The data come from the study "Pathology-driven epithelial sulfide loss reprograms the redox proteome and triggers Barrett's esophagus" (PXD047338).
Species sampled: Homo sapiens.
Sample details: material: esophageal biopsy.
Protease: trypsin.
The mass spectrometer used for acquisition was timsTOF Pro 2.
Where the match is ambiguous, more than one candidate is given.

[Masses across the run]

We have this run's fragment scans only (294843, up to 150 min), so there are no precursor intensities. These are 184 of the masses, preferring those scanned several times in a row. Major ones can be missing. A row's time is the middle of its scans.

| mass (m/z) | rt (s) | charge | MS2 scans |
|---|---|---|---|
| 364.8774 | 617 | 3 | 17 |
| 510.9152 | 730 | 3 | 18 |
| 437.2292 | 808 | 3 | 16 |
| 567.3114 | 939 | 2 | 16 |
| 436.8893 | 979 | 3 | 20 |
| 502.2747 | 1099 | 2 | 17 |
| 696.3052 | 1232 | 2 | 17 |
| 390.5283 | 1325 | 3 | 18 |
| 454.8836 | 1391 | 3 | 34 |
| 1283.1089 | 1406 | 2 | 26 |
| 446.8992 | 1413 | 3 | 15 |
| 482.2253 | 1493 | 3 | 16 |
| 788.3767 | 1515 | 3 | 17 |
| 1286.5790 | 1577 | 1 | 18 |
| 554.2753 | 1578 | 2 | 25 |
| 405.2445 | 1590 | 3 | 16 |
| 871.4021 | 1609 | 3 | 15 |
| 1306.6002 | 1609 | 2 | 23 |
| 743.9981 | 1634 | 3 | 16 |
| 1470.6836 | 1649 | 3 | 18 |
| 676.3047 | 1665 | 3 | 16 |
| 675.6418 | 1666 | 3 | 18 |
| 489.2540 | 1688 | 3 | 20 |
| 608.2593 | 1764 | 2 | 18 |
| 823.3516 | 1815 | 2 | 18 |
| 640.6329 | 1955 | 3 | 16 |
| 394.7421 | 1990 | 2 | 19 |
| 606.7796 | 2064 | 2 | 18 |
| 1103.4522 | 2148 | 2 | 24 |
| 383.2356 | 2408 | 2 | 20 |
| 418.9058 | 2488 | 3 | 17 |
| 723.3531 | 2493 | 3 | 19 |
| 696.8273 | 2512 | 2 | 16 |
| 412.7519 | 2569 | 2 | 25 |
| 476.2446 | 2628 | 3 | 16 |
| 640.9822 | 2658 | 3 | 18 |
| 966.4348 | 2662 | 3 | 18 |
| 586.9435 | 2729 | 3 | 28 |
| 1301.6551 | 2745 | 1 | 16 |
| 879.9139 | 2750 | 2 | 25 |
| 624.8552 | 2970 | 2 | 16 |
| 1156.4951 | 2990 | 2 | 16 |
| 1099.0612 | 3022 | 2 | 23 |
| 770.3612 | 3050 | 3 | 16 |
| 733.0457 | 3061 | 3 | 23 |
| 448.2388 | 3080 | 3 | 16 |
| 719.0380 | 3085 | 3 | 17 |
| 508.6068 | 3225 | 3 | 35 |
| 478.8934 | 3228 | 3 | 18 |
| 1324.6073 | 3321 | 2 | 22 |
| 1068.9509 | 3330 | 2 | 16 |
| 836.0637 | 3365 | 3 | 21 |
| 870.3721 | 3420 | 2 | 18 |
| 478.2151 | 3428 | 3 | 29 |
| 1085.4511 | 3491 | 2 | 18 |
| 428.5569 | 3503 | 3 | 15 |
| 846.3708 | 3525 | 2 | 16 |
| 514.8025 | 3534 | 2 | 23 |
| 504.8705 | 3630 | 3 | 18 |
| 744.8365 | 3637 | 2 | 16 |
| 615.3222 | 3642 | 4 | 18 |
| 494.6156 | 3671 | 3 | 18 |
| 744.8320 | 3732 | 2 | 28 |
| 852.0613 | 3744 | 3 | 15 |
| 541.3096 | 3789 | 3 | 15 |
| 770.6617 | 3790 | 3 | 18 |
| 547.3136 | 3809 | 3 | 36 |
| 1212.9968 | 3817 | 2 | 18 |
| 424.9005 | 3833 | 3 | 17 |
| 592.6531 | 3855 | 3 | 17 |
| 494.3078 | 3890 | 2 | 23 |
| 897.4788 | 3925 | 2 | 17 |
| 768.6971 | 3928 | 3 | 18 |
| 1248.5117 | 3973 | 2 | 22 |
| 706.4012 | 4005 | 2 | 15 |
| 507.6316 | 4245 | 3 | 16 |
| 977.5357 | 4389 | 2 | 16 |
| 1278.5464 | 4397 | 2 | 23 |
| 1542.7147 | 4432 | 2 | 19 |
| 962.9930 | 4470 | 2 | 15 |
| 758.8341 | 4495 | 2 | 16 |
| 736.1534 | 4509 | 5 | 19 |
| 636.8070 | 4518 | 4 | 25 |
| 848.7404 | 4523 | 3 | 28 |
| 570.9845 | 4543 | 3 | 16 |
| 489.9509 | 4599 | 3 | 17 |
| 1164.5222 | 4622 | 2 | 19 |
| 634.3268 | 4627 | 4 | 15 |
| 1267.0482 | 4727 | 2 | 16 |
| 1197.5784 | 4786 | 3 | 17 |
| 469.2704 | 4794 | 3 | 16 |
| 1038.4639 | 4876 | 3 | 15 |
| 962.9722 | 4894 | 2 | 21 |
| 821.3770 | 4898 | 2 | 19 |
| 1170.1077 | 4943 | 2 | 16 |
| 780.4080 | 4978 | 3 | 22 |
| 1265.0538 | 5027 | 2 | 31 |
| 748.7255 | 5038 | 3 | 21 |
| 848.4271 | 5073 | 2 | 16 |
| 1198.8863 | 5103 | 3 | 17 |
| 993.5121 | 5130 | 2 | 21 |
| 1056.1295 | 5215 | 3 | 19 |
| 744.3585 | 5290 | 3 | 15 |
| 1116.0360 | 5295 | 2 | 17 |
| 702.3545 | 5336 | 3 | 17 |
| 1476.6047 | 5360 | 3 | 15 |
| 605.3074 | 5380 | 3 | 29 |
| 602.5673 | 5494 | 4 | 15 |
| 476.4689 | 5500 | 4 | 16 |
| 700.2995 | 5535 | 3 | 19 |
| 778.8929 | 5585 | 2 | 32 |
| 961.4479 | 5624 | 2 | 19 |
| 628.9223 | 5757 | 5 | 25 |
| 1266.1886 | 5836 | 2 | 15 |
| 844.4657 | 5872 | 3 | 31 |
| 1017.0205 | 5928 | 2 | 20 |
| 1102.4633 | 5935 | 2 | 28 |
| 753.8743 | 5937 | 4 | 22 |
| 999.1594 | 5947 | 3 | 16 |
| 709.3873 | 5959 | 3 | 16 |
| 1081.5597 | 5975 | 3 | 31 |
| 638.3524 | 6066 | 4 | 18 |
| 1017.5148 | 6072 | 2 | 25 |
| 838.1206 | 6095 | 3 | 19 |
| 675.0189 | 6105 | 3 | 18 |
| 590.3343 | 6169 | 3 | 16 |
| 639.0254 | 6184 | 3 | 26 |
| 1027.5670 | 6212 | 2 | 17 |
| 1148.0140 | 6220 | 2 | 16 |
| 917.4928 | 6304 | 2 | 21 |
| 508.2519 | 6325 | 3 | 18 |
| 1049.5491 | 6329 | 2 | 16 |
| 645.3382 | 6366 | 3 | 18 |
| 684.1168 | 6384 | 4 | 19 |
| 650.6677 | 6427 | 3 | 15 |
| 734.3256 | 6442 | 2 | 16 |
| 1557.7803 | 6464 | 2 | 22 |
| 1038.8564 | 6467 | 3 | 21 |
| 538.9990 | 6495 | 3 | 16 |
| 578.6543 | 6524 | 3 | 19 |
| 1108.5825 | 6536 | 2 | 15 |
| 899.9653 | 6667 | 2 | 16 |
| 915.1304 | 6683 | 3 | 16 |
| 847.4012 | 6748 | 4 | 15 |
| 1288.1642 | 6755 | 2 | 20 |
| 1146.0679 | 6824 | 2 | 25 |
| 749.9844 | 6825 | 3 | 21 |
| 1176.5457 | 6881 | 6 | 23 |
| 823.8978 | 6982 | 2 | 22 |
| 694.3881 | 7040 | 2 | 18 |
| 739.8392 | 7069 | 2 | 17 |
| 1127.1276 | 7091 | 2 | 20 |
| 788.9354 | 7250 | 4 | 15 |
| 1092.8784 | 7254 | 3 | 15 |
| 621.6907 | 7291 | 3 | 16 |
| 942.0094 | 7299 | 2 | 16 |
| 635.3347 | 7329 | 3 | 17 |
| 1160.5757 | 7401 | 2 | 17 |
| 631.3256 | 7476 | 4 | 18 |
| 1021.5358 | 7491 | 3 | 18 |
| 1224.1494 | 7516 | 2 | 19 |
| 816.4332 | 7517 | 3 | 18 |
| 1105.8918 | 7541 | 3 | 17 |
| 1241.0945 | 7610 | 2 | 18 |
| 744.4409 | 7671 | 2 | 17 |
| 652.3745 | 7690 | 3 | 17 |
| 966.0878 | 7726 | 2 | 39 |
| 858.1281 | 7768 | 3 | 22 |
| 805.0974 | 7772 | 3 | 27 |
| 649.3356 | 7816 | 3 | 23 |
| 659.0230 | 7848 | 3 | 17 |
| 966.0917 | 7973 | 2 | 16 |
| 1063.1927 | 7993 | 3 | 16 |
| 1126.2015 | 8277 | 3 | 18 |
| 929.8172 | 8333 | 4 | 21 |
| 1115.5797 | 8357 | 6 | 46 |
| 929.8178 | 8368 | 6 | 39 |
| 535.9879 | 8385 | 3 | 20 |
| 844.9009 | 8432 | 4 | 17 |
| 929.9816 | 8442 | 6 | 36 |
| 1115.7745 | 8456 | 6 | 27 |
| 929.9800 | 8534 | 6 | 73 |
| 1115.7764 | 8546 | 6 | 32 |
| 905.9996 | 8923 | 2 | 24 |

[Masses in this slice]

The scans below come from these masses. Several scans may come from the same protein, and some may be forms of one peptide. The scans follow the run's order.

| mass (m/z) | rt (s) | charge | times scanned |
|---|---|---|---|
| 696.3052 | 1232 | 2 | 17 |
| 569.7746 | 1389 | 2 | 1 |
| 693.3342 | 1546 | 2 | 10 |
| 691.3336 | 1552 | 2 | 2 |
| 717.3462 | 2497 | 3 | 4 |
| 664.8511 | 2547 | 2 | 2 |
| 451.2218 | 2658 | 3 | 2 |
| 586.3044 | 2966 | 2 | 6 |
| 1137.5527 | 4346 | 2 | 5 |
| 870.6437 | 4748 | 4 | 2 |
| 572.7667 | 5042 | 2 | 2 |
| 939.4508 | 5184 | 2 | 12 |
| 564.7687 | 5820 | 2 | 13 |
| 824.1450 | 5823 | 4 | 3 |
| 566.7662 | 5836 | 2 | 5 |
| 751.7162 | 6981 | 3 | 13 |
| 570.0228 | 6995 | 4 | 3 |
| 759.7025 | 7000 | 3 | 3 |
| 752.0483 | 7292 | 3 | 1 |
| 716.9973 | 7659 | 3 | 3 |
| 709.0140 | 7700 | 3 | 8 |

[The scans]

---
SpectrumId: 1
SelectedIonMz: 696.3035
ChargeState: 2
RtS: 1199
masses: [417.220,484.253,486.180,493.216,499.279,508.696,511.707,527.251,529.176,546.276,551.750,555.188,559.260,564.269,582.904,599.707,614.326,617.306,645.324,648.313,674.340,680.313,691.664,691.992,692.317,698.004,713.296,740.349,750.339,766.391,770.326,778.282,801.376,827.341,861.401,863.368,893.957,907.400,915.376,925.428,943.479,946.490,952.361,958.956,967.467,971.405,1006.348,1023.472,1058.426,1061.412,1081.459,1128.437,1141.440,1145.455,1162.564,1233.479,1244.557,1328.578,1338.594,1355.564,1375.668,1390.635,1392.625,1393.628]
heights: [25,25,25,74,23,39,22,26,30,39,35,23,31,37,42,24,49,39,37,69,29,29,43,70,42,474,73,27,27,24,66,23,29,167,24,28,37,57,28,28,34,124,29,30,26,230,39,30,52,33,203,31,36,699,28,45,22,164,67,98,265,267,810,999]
Proposed peptide: FVSSGSGGGYGGGM[Oxidation]R
Certainty: confident
What each peak is: 493.216: y5+ | 713.296: y7+ | 770.326: y8+ | 827.341: y9+ | 907.400: y11-CH4SO+ | 971.405: y11+ | 1058.426: y12+ | 1081.459: y13-CH4SO+ | 1128.437: y13-NH3+ | 1145.455: y13+

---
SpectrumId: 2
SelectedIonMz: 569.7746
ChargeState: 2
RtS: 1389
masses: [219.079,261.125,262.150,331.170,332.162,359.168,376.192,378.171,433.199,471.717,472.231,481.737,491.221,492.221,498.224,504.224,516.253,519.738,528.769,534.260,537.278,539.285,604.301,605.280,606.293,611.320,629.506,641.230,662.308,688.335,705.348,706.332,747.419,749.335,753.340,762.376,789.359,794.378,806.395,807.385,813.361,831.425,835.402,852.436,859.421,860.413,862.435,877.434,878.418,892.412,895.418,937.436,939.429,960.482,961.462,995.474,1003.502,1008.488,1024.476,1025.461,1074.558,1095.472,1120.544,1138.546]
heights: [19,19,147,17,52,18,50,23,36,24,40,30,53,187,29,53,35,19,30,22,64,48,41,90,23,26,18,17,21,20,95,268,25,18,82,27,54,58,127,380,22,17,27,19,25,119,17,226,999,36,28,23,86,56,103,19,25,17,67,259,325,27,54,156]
Proposed peptide: IM[Oxidation]ATTIDNSR at M+1
Certainty: leaning
What each peak is: 261.125: b2+ | 262.150: y2+ | 332.162: b3+ | 359.168: y3-NH3+ | 376.192: y3+ | 491.221: y4+ | 504.224: y9-NH3++ | 516.253: b5-H2O+ | 534.260: b5+ | 537.278: prec-CH4SO++ | 604.301: y5+ | 705.348: y6+ | 762.376: b7+ | 806.395: y7+ | 859.421: y8-H2O+ | 860.413: y8-NH3+ | 877.434: y8+ | 1024.476: y9+

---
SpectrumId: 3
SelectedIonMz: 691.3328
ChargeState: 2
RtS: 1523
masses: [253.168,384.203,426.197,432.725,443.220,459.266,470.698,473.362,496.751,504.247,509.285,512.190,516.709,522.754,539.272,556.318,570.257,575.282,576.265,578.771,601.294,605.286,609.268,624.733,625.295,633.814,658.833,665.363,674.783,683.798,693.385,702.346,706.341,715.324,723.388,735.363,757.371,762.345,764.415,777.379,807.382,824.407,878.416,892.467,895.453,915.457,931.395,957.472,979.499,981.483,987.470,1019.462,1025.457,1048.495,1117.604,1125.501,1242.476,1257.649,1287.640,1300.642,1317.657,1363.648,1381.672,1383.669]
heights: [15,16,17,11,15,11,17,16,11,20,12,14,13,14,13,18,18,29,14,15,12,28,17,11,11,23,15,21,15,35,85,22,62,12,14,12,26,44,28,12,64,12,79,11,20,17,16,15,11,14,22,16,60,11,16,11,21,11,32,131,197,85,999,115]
Proposed peptide: DKIM[Oxidation]ATTIDN[Deamidated]SR
Certainty: leaning
What each peak is: 504.247: b4+ | 575.282: b5+ | 605.286: y5+ | 633.814: y11++ | 706.341: y6+ | 777.379: b7+ | 807.382: y7+ | 878.416: y8+ | 987.470: b9-H2O+ | 1025.457: y9+

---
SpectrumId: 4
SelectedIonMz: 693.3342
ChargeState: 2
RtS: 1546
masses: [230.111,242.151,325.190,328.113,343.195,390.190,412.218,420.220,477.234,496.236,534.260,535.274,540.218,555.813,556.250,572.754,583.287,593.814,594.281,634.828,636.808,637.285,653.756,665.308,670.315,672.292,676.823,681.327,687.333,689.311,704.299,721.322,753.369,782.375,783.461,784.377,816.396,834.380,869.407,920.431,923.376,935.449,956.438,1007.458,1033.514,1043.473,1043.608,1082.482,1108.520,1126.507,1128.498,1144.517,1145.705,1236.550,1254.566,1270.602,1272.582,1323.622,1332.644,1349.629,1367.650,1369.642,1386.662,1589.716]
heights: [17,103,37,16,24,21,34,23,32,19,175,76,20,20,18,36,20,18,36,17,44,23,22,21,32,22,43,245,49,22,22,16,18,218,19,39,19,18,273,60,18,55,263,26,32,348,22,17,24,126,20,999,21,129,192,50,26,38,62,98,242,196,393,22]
Proposed peptide: LQTSSSTFGGGSTR
Certainty: confident
What each peak is: 230.111: internal QT | 242.151: b2+ | 325.190: b3-H2O+ | 343.195: b3+ | 412.218: b4-H2O+ | 420.220: y4+ | 477.234: y5+ | 534.260: y6+ | 572.754: y12++ | 681.327: y7+ | 687.333: b7-H2O+ | 782.375: y8+ | 869.407: y9+ | 956.438: y10+ | 1043.473: y11+ | 1126.507: y12-H2O+ | 1144.517: y12+ | 1254.566: y13-H2O+ | 1272.582: y13+

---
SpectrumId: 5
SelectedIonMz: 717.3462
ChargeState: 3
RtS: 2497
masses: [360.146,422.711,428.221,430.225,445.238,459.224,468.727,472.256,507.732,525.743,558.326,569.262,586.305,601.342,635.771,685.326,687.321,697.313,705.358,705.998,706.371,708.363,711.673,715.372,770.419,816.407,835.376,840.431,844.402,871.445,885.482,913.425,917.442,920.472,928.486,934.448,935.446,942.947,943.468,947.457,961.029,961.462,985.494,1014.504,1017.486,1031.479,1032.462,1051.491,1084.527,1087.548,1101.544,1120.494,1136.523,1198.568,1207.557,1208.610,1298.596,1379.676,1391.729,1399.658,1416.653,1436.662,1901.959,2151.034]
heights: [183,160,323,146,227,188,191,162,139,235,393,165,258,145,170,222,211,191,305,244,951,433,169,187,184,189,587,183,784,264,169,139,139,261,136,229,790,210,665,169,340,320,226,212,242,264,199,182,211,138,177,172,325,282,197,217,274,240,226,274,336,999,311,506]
Proposed peptide: TEELNKEVASNTEM[Oxidation]IQT[Dehydrated]SK
Certainty: tentative
Lower-ranked matches: TEELNKEVASNTEM[Oxidation]IQTS[Dehydrated]K, doubtful
What each peak is (best match): 360.146: b3+ | 422.711: b7++ | 428.221: y4-NH3+ | 445.238: y4+ | 459.224: y8-H2O++ | 558.326: y5+ | 569.262: b5-H2O+ | 705.358: y6+ | 711.673: prec-NH3+++ | 715.372: b6+ | 816.407: y7-H2O+ | 844.402: b7+ | 871.445: y8-CH4SO+ | 917.442: b16++ | 935.446: y8+ | 943.468: b8+ | 985.494: y9-CH4SO+ | 1014.504: b9+ | 1031.479: y9-H2O+ | 1032.462: y9-NH3+ | 1084.527: b10-NH3+ | 1101.544: b10+ | 1136.523: y10+ | 1198.568: b11-NH3+ | 1207.557: y11+ | 1901.959: y17-H2O+

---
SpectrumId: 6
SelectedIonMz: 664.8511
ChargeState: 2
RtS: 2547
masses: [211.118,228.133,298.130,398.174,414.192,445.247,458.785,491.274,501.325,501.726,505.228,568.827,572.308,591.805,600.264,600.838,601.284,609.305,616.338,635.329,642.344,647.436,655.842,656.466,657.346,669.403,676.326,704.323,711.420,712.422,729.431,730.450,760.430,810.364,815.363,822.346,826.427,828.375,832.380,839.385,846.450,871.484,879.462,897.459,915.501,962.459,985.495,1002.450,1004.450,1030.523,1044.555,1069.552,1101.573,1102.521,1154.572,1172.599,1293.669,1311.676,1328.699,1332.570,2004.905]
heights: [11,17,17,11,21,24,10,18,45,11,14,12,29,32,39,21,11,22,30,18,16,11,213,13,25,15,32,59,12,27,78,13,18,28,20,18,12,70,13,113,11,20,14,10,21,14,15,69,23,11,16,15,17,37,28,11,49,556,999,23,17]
Proposed peptide: QGVEADIN[Deamidated]GLRR
Certainty: confident
What each peak is: 414.192: b4+ | 501.325: y4+ | 572.308: y10++ | 591.805: y11-H2O++ | 600.264: b6+ | 655.842: prec-H2O++ | 712.422: y6-NH3+ | 729.431: y6+ | 810.364: b8-H2O+ | 828.375: b8+ | 915.501: y8+ | 1044.555: y9+ | 1154.572: b11+ | 1328.699: prec+

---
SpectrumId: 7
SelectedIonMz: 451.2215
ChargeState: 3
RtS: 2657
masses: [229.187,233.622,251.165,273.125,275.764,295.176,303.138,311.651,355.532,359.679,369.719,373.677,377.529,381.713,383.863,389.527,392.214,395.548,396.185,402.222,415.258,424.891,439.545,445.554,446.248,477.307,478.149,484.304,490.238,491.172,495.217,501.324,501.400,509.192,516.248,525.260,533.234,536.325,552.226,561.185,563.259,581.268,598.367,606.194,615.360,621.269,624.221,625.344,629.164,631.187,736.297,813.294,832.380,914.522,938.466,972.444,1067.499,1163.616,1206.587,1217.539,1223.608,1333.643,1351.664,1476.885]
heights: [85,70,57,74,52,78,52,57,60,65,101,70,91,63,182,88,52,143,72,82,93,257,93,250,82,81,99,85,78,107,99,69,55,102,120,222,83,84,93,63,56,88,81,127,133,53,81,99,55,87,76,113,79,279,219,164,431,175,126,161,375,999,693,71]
Proposed peptide: QGVEADINGLRR plus an aluminium ion in place of three protons (+23.958 Da), site not determined
Certainty: fairly confident
What each peak is: 251.165: y4++ | 445.554: prec-NH3+++ | 484.304: y4-NH3+ | 501.324: y4+ | 509.192: b5+ | 525.260: y9-H2O++ | 615.360: y5+ | 624.221: b6+ | 914.522: y8+ | 1067.499: y9+ | 1206.587: y11-NH3+ | 1223.608: y11+ | 1351.664: prec+

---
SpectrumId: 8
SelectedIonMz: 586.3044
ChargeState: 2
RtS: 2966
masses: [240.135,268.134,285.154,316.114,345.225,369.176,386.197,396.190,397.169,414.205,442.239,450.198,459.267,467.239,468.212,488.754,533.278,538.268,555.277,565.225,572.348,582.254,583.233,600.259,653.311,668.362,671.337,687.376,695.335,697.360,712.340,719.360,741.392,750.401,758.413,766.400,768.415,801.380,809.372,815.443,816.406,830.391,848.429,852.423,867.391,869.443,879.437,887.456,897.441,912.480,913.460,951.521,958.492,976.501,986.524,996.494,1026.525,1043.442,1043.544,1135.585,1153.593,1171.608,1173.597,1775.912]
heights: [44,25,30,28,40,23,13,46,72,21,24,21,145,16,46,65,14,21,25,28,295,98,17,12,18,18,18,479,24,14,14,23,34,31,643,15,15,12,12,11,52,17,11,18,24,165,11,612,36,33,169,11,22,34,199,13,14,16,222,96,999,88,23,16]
Compared with scan 6, the neutral mass is about 157.09 Da lighter. Recurring here: that scan's b6+. Moved by the same mass: scan 6's y6+ to 572.348 (y5+ here), y8+ to 758.413 (y7+ here), y9+ to 887.456 (y8+ here).
Proposed peptide: QGVEADINGLR
Certainty: confident
What each peak is: 285.154: b3+ | 316.114: internal EAD | 345.225: y3+ | 396.190: b4-H2O+ | 397.169: b4-NH3+ | 442.239: y4-NH3+ | 459.267: y4+ | 468.212: b5-NH3+ | 572.348: y5+ | 582.254: b6-H2O+ | 583.233: b6-NH3+ | 600.259: b6+ | 687.376: y6+ | 695.335: b7-H2O+ | 741.392: y7-NH3+ | 758.413: y7+ | 809.372: b8-H2O+ | 867.391: b9-NH3+ | 869.443: y8-H2O+ | 887.456: y8+ | 986.524: y9+ | 1026.525: y10-NH3+ | 1043.544: y10+ | 1171.608: prec+

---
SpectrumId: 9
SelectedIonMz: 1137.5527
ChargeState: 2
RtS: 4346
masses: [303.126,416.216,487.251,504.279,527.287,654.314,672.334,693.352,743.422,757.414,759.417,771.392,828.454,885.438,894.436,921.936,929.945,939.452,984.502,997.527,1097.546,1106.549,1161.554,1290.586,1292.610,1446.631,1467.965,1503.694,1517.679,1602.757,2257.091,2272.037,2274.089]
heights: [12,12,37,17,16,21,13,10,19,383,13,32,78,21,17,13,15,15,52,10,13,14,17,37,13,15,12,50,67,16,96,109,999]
Proposed peptide: SSQLAGQVNVEM[Oxidation]DAAPGVDLTR
Certainty: confident
What each peak is: 303.126: b3+ | 416.216: b4+ | 487.251: b5+ | 504.279: y4+ | 654.314: b7-H2O+ | 672.334: b7+ | 757.414: y7+ | 771.392: b8+ | 828.454: y8+ | 885.438: b9+ | 894.436: y17++ | 929.945: y18++ | 984.502: b10+ | 1097.546: y11-CH4SO+ | 1161.554: y11+ | 1290.586: y12+ | 1446.631: b14+ | 1503.694: y14+ | 1517.679: b15+ | 1602.757: y15+ | 2274.089: prec+

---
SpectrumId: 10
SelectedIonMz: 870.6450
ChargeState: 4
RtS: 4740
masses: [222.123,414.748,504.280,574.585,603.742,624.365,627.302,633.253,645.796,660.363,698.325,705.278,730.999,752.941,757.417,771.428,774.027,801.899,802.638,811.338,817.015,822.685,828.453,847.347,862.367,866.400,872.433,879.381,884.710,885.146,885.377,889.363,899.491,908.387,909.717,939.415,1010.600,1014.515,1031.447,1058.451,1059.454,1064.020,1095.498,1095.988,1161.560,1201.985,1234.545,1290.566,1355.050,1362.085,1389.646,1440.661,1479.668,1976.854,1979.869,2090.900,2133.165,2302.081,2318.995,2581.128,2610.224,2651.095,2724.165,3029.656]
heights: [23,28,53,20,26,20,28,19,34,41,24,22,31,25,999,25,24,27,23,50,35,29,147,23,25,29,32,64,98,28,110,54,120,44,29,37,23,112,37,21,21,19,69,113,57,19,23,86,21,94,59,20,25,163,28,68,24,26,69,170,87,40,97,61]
Proposed peptide: NHEEEM[Dioxidation]KEFSSQLAGQVNVEM[Oxidation]DAAPGVDLTR
Certainty: doubtful
What each peak is: 504.280: y4+ | 603.742: b9++ | 645.796: y12++ | 660.363: y6+ | 757.417: y7+ | 801.899: y15++ | 811.338: b13++ | 822.685: b21+++ | 828.453: y8+ | 866.400: prec-NH3++++ | 884.710: b23+++ | 899.491: y9+ | 908.387: b24+++ | 939.415: b16++ | 1014.515: y10+ | 1095.498: b19++ | 1161.560: y11+ | 1362.085: b24++ | 1389.646: y13+ | 1479.668: b27-H2O++ | 1976.854: b17+ | 2090.900: b18+ | 2318.995: b20+ | 2581.128: b22+

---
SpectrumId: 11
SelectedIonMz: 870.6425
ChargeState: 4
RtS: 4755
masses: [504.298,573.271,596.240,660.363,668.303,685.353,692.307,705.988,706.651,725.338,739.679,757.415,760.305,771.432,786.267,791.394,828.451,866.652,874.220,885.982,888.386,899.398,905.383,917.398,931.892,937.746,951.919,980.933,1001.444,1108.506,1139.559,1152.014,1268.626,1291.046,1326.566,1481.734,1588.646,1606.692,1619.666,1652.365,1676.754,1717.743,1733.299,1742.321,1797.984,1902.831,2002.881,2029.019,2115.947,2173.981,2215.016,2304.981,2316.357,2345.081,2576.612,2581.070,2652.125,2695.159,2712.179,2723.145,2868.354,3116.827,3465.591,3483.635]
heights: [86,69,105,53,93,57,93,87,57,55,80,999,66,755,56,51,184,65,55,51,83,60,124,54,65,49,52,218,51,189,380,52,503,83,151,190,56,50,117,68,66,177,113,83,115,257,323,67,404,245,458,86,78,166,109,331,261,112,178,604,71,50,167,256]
Proposed peptide: NHEEEM[Oxidation]KEFSSQLAGQVNVEM[Dioxidation]DAAPGVDLTR
Certainty: doubtful
What each peak is: 660.363: y6+ | 692.307: b18+++ | 725.338: b19+++ | 757.415: y7+ | 786.267: b6+ | 828.451: y8+ | 980.933: b17++ | 1152.014: b20++ | 1291.046: b22++ | 1326.566: b23++ | 1588.646: b13-NH3+ | 2173.981: b19+ | 2581.070: b22+ | 2652.125: b23+ | 2695.159: a24+ | 2723.145: b24+

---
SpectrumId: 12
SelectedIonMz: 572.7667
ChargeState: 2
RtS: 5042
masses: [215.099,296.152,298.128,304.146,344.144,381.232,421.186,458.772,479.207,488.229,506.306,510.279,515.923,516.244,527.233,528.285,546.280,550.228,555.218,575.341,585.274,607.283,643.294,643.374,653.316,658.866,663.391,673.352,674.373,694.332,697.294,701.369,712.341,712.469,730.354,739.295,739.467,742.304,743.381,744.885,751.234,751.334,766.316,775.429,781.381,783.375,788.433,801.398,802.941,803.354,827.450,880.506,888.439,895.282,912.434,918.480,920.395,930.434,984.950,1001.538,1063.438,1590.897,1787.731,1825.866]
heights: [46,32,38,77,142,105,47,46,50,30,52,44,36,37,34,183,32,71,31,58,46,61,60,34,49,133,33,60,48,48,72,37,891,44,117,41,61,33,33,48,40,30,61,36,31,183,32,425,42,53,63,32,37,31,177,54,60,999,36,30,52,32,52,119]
Proposed peptide: DVEAW[Oxidation]FFSK
Certainty: fairly confident
What each peak is: 215.099: b2+ | 344.144: b3+ | 421.186: internal AW[Oxidation]F | 510.279: y4-H2O+ | 528.285: y4+ | 550.228: internal EAW[Oxidation]F | 712.341: y5-H2O+ | 730.354: y5+ | 783.375: y6-H2O+ | 801.398: y6+ | 912.434: y7-H2O+ | 930.434: y7+

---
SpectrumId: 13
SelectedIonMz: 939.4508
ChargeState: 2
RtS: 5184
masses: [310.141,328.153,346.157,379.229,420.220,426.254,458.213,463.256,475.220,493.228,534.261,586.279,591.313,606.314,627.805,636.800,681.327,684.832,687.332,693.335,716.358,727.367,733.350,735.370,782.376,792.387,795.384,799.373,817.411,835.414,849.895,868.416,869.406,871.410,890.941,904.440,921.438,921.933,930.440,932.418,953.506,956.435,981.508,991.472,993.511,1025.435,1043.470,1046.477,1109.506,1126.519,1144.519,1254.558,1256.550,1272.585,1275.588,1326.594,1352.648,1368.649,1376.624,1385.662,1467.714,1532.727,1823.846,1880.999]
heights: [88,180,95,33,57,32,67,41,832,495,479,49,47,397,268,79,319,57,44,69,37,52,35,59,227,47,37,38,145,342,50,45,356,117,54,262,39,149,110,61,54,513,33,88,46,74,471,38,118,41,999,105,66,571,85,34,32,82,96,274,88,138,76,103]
Relative to scan 4, this peptide measures about 492.23 Da heavier. Shared peaks include scan 4's y6+, y7+, y8+, y9+, y10+, y11+, y12+ and y13+. Shifted by that mass: that scan's b3+ to 835.414 (b7+ here).
Proposed peptide: [Acetyl]-TTTFLQTSSSTFGGGSTR
Certainty: confident
What each peak is: 328.153: b3-H2O+ | 346.157: b3+ | 420.220: y4+ | 463.256: internal TTFL | 475.220: b4-H2O+ | 493.228: b4+ | 534.261: y6+ | 606.314: b5+ | 636.800: y13++ | 681.327: y7+ | 693.335: y14++ | 716.358: b6-H2O+ | 782.376: y8+ | 817.411: b7-H2O+ | 835.414: b7+ | 869.406: y9+ | 904.440: b8-H2O+ | 930.440: prec-H2O++ | 956.435: y10+ | 991.472: b9-H2O+ | 1043.470: y11+ | 1126.519: y12-H2O+ | 1144.519: y12+ | 1254.558: y13-H2O+ | 1272.585: y13+ | 1368.649: y14-NH3+ | 1385.662: y14+ | 1532.727: y15+

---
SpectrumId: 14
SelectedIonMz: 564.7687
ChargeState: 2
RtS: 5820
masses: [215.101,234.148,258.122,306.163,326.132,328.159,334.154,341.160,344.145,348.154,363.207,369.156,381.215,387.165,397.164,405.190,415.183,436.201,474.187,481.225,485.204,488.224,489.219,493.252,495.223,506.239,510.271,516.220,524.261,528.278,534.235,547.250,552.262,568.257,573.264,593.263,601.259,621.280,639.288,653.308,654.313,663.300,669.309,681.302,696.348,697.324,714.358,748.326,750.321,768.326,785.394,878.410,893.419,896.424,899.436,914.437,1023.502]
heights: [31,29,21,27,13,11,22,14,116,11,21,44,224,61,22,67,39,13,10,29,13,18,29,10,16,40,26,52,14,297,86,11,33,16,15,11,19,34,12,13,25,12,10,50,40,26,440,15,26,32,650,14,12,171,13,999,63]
Compared with scan 12, the neutral mass is about 16.00 Da lighter. The peaks in common include scan 12's b2+, b3+ and y4+. Shifted by that mass: scan 12's y5+ to 714.358, y6+ to 785.394, y7+ to 914.437.
Proposed peptide: DVEAWFFSK
Certainty: confident
What each peak is: 215.101: b2+ | 234.148: y2+ | 258.122: internal AW | 326.132: b3-H2O+ | 334.154: internal WF | 344.145: b3+ | 363.207: y3-H2O+ | 369.156: internal EAW-H2O | 381.215: y3+ | 387.165: internal EAW | 397.164: b4-H2O+ | 405.190: internal AWF | 415.183: b4+ | 481.225: internal WFF | 510.271: y4-H2O+ | 528.278: y4+ | 534.235: internal EAWF | 552.262: internal AWFF | 568.257: internal WFFS | 573.264: a5+ | 601.259: b5+ | 696.348: y5-H2O+ | 697.324: y5-NH3+ | 714.358: y5+ | 748.326: b6+ | 785.394: y6+ | 896.424: y7-H2O+ | 914.437: y7+

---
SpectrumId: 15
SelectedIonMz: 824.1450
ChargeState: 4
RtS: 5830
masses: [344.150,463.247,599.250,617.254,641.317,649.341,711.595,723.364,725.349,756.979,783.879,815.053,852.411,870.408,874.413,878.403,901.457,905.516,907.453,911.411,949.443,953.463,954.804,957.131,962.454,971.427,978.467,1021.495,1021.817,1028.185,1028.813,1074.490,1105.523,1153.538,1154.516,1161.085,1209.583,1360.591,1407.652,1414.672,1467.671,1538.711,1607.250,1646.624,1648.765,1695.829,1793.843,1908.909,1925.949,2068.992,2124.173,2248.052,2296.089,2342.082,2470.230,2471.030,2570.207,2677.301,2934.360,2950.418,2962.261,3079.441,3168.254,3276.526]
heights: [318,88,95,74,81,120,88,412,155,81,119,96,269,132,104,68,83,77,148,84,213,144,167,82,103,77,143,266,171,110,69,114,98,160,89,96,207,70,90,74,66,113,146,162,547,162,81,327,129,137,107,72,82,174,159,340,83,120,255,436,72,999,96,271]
Proposed peptide: DVEAW[Oxidation]FFSKTEELNKEVASNTEM[Oxidation]IQTSK
Certainty: tentative
What each peak is: 344.150: b3+ | 463.247: y4+ | 599.250: b5-H2O+ | 617.254: b5+ | 723.364: y6+ | 852.411: y7+ | 911.411: b7+ | 953.463: y8+ | 1105.523: b19-NH3++ | 1154.516: y10+ | 1407.652: b24-NH3++ | 1467.671: b12-H2O+ | 1695.829: y15+ | 2068.992: b17+ | 2296.089: y20+ | 2677.301: y23+ | 2950.418: y25+ | 3079.441: y26+

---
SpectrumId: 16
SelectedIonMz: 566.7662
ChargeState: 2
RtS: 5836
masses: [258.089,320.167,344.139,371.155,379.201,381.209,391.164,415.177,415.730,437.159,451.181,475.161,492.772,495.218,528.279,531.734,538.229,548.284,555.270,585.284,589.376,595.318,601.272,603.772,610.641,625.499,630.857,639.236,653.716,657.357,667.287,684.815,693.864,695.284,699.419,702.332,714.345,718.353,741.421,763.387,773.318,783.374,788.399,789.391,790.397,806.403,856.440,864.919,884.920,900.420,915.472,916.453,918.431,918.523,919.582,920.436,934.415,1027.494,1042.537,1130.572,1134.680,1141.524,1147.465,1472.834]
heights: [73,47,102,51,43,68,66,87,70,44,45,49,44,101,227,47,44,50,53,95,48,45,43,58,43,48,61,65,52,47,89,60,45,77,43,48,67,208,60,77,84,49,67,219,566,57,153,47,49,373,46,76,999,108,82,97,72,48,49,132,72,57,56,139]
Relative to scan 14, the neutral mass is about 4.00 Da heavier. Shared peaks include scan 14's b3+, b4+, y3+ and y4+. Moved by the same mass: scan 14's y5+ to 718.353, y6+ to 789.391, y7+ to 918.431.
Proposed peptide: DVEAW[Trp->Kynurenin]FFSK
Certainty: fairly confident
What each peak is: 344.139: b3+ | 381.209: y3+ | 415.177: b4+ | 528.279: y4+ | 538.229: internal EAW[Trp->Kynurenin]F | 718.353: y5+ | 789.391: y6+ | 900.420: y7-H2O+ | 918.431: y7+

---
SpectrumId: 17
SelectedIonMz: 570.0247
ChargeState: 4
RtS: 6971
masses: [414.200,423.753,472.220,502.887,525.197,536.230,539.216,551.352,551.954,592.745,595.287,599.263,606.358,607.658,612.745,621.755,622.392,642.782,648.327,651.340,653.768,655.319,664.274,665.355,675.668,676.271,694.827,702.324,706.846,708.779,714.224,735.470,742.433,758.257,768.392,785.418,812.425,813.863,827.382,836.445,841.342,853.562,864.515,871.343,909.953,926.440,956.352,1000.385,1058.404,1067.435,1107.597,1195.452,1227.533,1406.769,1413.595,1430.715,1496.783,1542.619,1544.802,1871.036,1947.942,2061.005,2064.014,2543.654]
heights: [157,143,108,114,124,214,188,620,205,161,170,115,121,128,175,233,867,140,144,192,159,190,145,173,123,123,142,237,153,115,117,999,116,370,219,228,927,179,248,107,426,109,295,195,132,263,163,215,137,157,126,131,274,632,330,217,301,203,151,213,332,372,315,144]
Proposed peptide: unassigned

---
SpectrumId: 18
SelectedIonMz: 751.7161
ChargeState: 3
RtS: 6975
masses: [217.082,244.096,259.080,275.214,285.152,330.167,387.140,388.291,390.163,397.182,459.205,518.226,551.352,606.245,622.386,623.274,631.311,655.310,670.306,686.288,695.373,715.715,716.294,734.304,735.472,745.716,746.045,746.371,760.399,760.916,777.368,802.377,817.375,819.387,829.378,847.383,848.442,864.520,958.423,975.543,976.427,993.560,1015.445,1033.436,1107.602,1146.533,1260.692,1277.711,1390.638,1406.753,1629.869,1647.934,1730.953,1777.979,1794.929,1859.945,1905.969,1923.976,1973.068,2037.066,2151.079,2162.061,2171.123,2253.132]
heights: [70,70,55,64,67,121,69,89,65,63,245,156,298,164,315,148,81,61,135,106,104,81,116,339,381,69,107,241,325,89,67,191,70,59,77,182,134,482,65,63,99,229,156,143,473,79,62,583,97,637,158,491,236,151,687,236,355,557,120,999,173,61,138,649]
Proposed peptide: TDLEM[Oxidation]QIEGLNEELAYLKK
Certainty: confident
What each peak is: 217.082: b2+ | 330.167: b3+ | 388.291: y3+ | 459.205: b4+ | 518.226: internal LEM[Oxidation]Q | 551.352: y4+ | 606.245: b5+ | 622.386: y5+ | 670.306: b6-CH4SO+ | 695.373: y12-NH3++ | 716.294: b6-H2O+ | 734.304: b6+ | 735.472: y6+ | 745.716: prec-H2O+++ | 746.045: prec-NH3+++ | 819.387: a7+ | 829.378: b7-H2O+ | 847.383: b7+ | 864.520: y7+ | 958.423: b8-H2O+ | 975.543: y8-H2O+ | 976.427: b8+ | 993.560: y8+ | 1015.445: b9-H2O+ | 1033.436: b9+ | 1107.602: y9+ | 1146.533: b10+ | 1260.692: y11-NH3+ | 1277.711: y11+ | 1406.753: y12+ | 1629.869: y14-H2O+ | 1794.929: y15+ | 1905.969: y16-H2O+ | 1923.976: y16+ | 1973.068: y17-CH4SO+ | 2037.066: y17+ | 2253.132: prec+

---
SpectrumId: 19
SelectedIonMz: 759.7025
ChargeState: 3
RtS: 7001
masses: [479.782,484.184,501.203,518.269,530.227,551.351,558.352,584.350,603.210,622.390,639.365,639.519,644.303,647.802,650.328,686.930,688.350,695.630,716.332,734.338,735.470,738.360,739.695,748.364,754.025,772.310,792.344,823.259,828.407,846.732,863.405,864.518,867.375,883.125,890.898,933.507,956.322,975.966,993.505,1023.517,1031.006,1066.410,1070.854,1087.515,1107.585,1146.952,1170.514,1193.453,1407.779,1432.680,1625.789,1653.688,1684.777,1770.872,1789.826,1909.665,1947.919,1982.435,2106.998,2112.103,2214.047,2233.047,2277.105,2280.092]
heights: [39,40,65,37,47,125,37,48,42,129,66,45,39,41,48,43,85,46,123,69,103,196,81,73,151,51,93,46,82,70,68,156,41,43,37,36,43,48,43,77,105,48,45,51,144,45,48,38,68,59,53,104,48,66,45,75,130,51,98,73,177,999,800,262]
Proposed peptide: TDLEM[Oxidation]QIEGLNEELAYLKK, carrying an aluminium ion in place of three protons (+23.958 Da) at an undetermined site
Certainty: tentative
What each peak is: 551.351: y4+ | 622.390: y5+ | 639.365: y11++ | 735.470: y6+ | 738.360: prec-CH4SO+++ | 754.025: prec-NH3+++ | 864.518: y7+ | 1031.006: y17++ | 1107.585: y9+ | 1947.919: y16+

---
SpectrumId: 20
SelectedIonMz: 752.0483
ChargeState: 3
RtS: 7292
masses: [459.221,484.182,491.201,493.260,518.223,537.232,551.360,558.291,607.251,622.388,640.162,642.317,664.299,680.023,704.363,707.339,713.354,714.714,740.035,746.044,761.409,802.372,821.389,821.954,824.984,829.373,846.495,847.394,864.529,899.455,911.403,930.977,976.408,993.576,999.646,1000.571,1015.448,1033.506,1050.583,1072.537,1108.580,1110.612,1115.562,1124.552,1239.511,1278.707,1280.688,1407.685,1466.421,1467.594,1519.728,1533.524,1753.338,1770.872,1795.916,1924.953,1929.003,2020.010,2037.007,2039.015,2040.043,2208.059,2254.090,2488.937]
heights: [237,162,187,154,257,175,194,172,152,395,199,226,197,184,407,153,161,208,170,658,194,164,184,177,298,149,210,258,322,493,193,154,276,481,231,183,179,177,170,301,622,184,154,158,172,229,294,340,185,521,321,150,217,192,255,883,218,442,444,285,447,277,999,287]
Relative to scan 18, this peptide measures about 1.00 Da heavier. Shared peaks include scan 18's b7+, y4+, y5+, y7+ and y8+. Moved by the same mass: that scan's y9+ to 1108.580, y11+ to 1278.707, y15+ to 1795.916, y16+ to 1924.953.
Proposed peptide: TDLEM[Oxidation]QIEGLN[Deamidated]EELAYLKK
Certainty: confident
What each peak is: 551.360: y4+ | 622.388: y5+ | 680.023: y17+++ | 704.363: y12++ | 746.044: prec-H2O+++ | 829.373: b7-H2O+ | 846.495: y7-H2O+ | 847.394: b7+ | 864.529: y7+ | 993.576: y8+ | 1015.448: b9-H2O+ | 1108.580: y9+ | 1278.707: y11+ | 1795.916: y15+ | 1924.953: y16+ | 2020.010: y17-H2O+

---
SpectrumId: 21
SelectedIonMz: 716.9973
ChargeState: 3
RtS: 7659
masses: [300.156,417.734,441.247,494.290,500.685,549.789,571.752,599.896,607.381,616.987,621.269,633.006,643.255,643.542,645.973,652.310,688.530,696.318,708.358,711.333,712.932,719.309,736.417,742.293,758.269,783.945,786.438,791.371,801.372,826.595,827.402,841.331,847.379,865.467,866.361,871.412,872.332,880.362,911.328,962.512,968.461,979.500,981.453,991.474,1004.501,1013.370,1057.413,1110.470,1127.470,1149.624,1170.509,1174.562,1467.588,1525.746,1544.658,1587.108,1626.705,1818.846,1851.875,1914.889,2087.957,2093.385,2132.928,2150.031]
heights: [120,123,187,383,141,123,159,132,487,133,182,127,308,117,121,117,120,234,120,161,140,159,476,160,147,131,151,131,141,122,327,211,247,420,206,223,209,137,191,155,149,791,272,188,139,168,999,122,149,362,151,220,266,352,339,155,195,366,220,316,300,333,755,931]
Proposed peptide: TDLEM[Oxidation]QIEGLNEELAYLK with an aluminium ion in place of three protons (+23.958 Da) (unlocalised)
Certainty: fairly confident
What each peak is: 494.290: y4+ | 607.381: y5+ | 708.358: y12++ | 711.333: prec-NH3+++ | 736.417: y6+ | 847.379: b7+ | 865.467: y7+ | 979.500: y8+ | 1057.413: b9+ | 1149.624: y10+ | 1170.509: b10+ | 1525.746: y13-H2O+ | 1914.889: y16-H2O+

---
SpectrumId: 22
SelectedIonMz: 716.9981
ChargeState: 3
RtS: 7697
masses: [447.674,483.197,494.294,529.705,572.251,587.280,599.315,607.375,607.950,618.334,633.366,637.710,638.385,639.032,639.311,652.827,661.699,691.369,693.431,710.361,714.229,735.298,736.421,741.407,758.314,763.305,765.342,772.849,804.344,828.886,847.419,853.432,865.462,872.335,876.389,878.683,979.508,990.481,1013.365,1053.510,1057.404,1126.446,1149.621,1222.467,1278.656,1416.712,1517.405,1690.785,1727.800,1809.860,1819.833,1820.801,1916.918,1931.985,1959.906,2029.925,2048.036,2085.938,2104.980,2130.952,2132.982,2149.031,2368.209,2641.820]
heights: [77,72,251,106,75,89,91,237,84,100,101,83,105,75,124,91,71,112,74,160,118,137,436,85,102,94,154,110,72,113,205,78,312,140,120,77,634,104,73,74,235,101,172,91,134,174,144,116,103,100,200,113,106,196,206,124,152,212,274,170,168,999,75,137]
Same precursor as scan 21. A modification may sit on another residue here, which would move the fragments between the two sites. Shared peaks include scan 21's b9+, y4+, y5+, y6+, y7+, y8+ and y10+.
Proposed peptide: TDLEM[Oxidation]QIEGLNEELAYLK and an aluminium ion in place of three protons (+23.958 Da), position not fixed by the fragments
Certainty: fairly confident
What each peak is: 494.294: y4+ | 607.375: y5+ | 736.421: y6+ | 865.462: y7+ | 979.508: y8+ | 1057.404: b9+ | 1149.621: y10+ | 1278.656: y11+ | 1819.833: y15+ | 2029.925: y17-H2O+

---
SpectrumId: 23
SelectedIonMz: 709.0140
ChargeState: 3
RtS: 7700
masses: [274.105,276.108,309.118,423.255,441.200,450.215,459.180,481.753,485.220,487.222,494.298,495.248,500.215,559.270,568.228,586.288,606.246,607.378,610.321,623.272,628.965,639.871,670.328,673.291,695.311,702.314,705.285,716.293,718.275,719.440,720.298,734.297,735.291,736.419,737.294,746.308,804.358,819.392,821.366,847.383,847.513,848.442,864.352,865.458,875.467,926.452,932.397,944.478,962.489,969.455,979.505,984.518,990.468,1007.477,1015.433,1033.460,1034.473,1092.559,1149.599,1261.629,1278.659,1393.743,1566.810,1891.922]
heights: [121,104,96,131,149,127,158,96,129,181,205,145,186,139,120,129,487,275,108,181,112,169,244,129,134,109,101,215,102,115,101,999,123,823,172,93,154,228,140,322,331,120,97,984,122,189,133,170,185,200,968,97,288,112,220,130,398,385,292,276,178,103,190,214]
Against scan 21, the neutral mass is about 23.95 Da lighter. The peaks in common include that scan's b7+, y4+, y5+, y6+, y7+, y8+ and y10+. Shifted by that mass: scan 21's b9+ to 1033.460.
Proposed peptide: TDLEM[Oxidation]QIEGLNEELAYLK
Certainty: confident
What each peak is: 423.255: y3+ | 441.200: b4-H2O+ | 481.753: y8-NH3++ | 494.298: y4+ | 606.246: b5+ | 607.378: y5+ | 716.293: b6-H2O+ | 734.297: b6+ | 736.419: y6+ | 819.392: a7+ | 847.383: b7+ | 848.442: y7-NH3+ | 865.458: y7+ | 962.489: y8-NH3+ | 979.505: y8+ | 1015.433: b9-H2O+ | 1033.460: b9+ | 1149.599: y10+ | 1261.629: y11-NH3+ | 1278.659: y11+ | 1891.922: y16-NH3+

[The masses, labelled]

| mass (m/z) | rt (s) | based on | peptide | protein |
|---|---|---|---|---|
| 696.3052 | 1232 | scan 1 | FVSSGSGGGYGGGM[Oxidation]R | KRT15 (or a close relative), a contaminant |
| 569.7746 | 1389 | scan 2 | IM[Oxidation]ATTIDNSR at M+1 (uncertain) | KRT15 (or a close relative), a contaminant, if the peptide is right |
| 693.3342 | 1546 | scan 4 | LQTSSSTFGGGSTR | KRT15 (or a close relative), a contaminant |
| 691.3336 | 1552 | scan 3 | DKIM[Oxidation]ATTIDN[Deamidated]SR (uncertain) | KRT15 (or a close relative), a contaminant, if the peptide is right |
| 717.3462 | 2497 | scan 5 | TEELNKEVASNTEM[Oxidation]IQT[Dehydrated]SK (site uncertain) | KRT15 (or a close relative), a contaminant |
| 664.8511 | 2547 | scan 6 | QGVEADIN[Deamidated]GLRR | KRT15 (or a close relative), a contaminant |
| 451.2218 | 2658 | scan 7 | QGVEADINGLRR with an aluminium ion in place of three protons (+23.958 Da) (unlocalised) | KRT15 (or a close relative), a contaminant |
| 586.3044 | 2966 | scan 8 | QGVEADINGLR | KRT15 (or a close relative), a contaminant |
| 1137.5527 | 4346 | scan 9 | SSQLAGQVNVEM[Oxidation]DAAPGVDLTR | KRT15 (or a close relative), a contaminant |
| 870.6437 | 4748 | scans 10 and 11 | NHEEEM[Oxidation]KEFSSQLAGQVNVEM[Dioxidation]DAAPGVDLTR (only a guess) | KRT15 (or a close relative), a contaminant, if the peptide is right |
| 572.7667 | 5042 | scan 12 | DVEAW[Oxidation]FFSK | KRT15 (or a close relative), a contaminant |
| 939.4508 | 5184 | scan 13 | [Acetyl]-TTTFLQTSSSTFGGGSTR | KRT15 (or a close relative), a contaminant |
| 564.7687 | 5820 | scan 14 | DVEAWFFSK | KRT15 (or a close relative), a contaminant |
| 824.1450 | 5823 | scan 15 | DVEAW[Oxidation]FFSKTEELNKEVASNTEM[Oxidation]IQTSK (only a guess) | KRT15 (or a close relative), a contaminant, if the peptide is right |
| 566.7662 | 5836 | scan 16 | DVEAW[Trp->Kynurenin]FFSK | KRT15 (or a close relative), a contaminant |
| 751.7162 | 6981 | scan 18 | TDLEM[Oxidation]QIEGLNEELAYLKK | KRT15 (or a close relative), a contaminant |
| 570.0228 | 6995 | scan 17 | not assigned | - |
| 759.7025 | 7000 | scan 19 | TDLEM[Oxidation]QIEGLNEELAYLKK and an aluminium ion in place of three protons (+23.958 Da), position not fixed by the fragments (only a guess) | KRT15 (or a close relative), a contaminant, if the peptide is right |
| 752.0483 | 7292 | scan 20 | TDLEM[Oxidation]QIEGLN[Deamidated]EELAYLKK | KRT15 (or a close relative), a contaminant |
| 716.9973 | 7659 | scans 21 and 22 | TDLEM[Oxidation]QIEGLNEELAYLK plus an aluminium ion in place of three protons (+23.958 Da), site not determined | KRT15 (or a close relative), a contaminant |
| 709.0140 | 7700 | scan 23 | TDLEM[Oxidation]QIEGLNEELAYLK | KRT15 (or a close relative), a contaminant |

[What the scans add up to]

- Scans 1, 4, 5, 6, 7, 8, 9, 12, 13, 14, 16, 18, 20, 21, 22 and 23: 10 peptides of Keratin, type I cytoskeletal 15 (KRT15, P19012), a common contaminant. These scans cover residues 2-19, 51-65, 203-214, 224-242, 252-273 and 292-319 of its 456 residues. 2 of the peptides could also come from a close relative. Scans 2, 3, 10, 11, 15 and 19 may belong here too.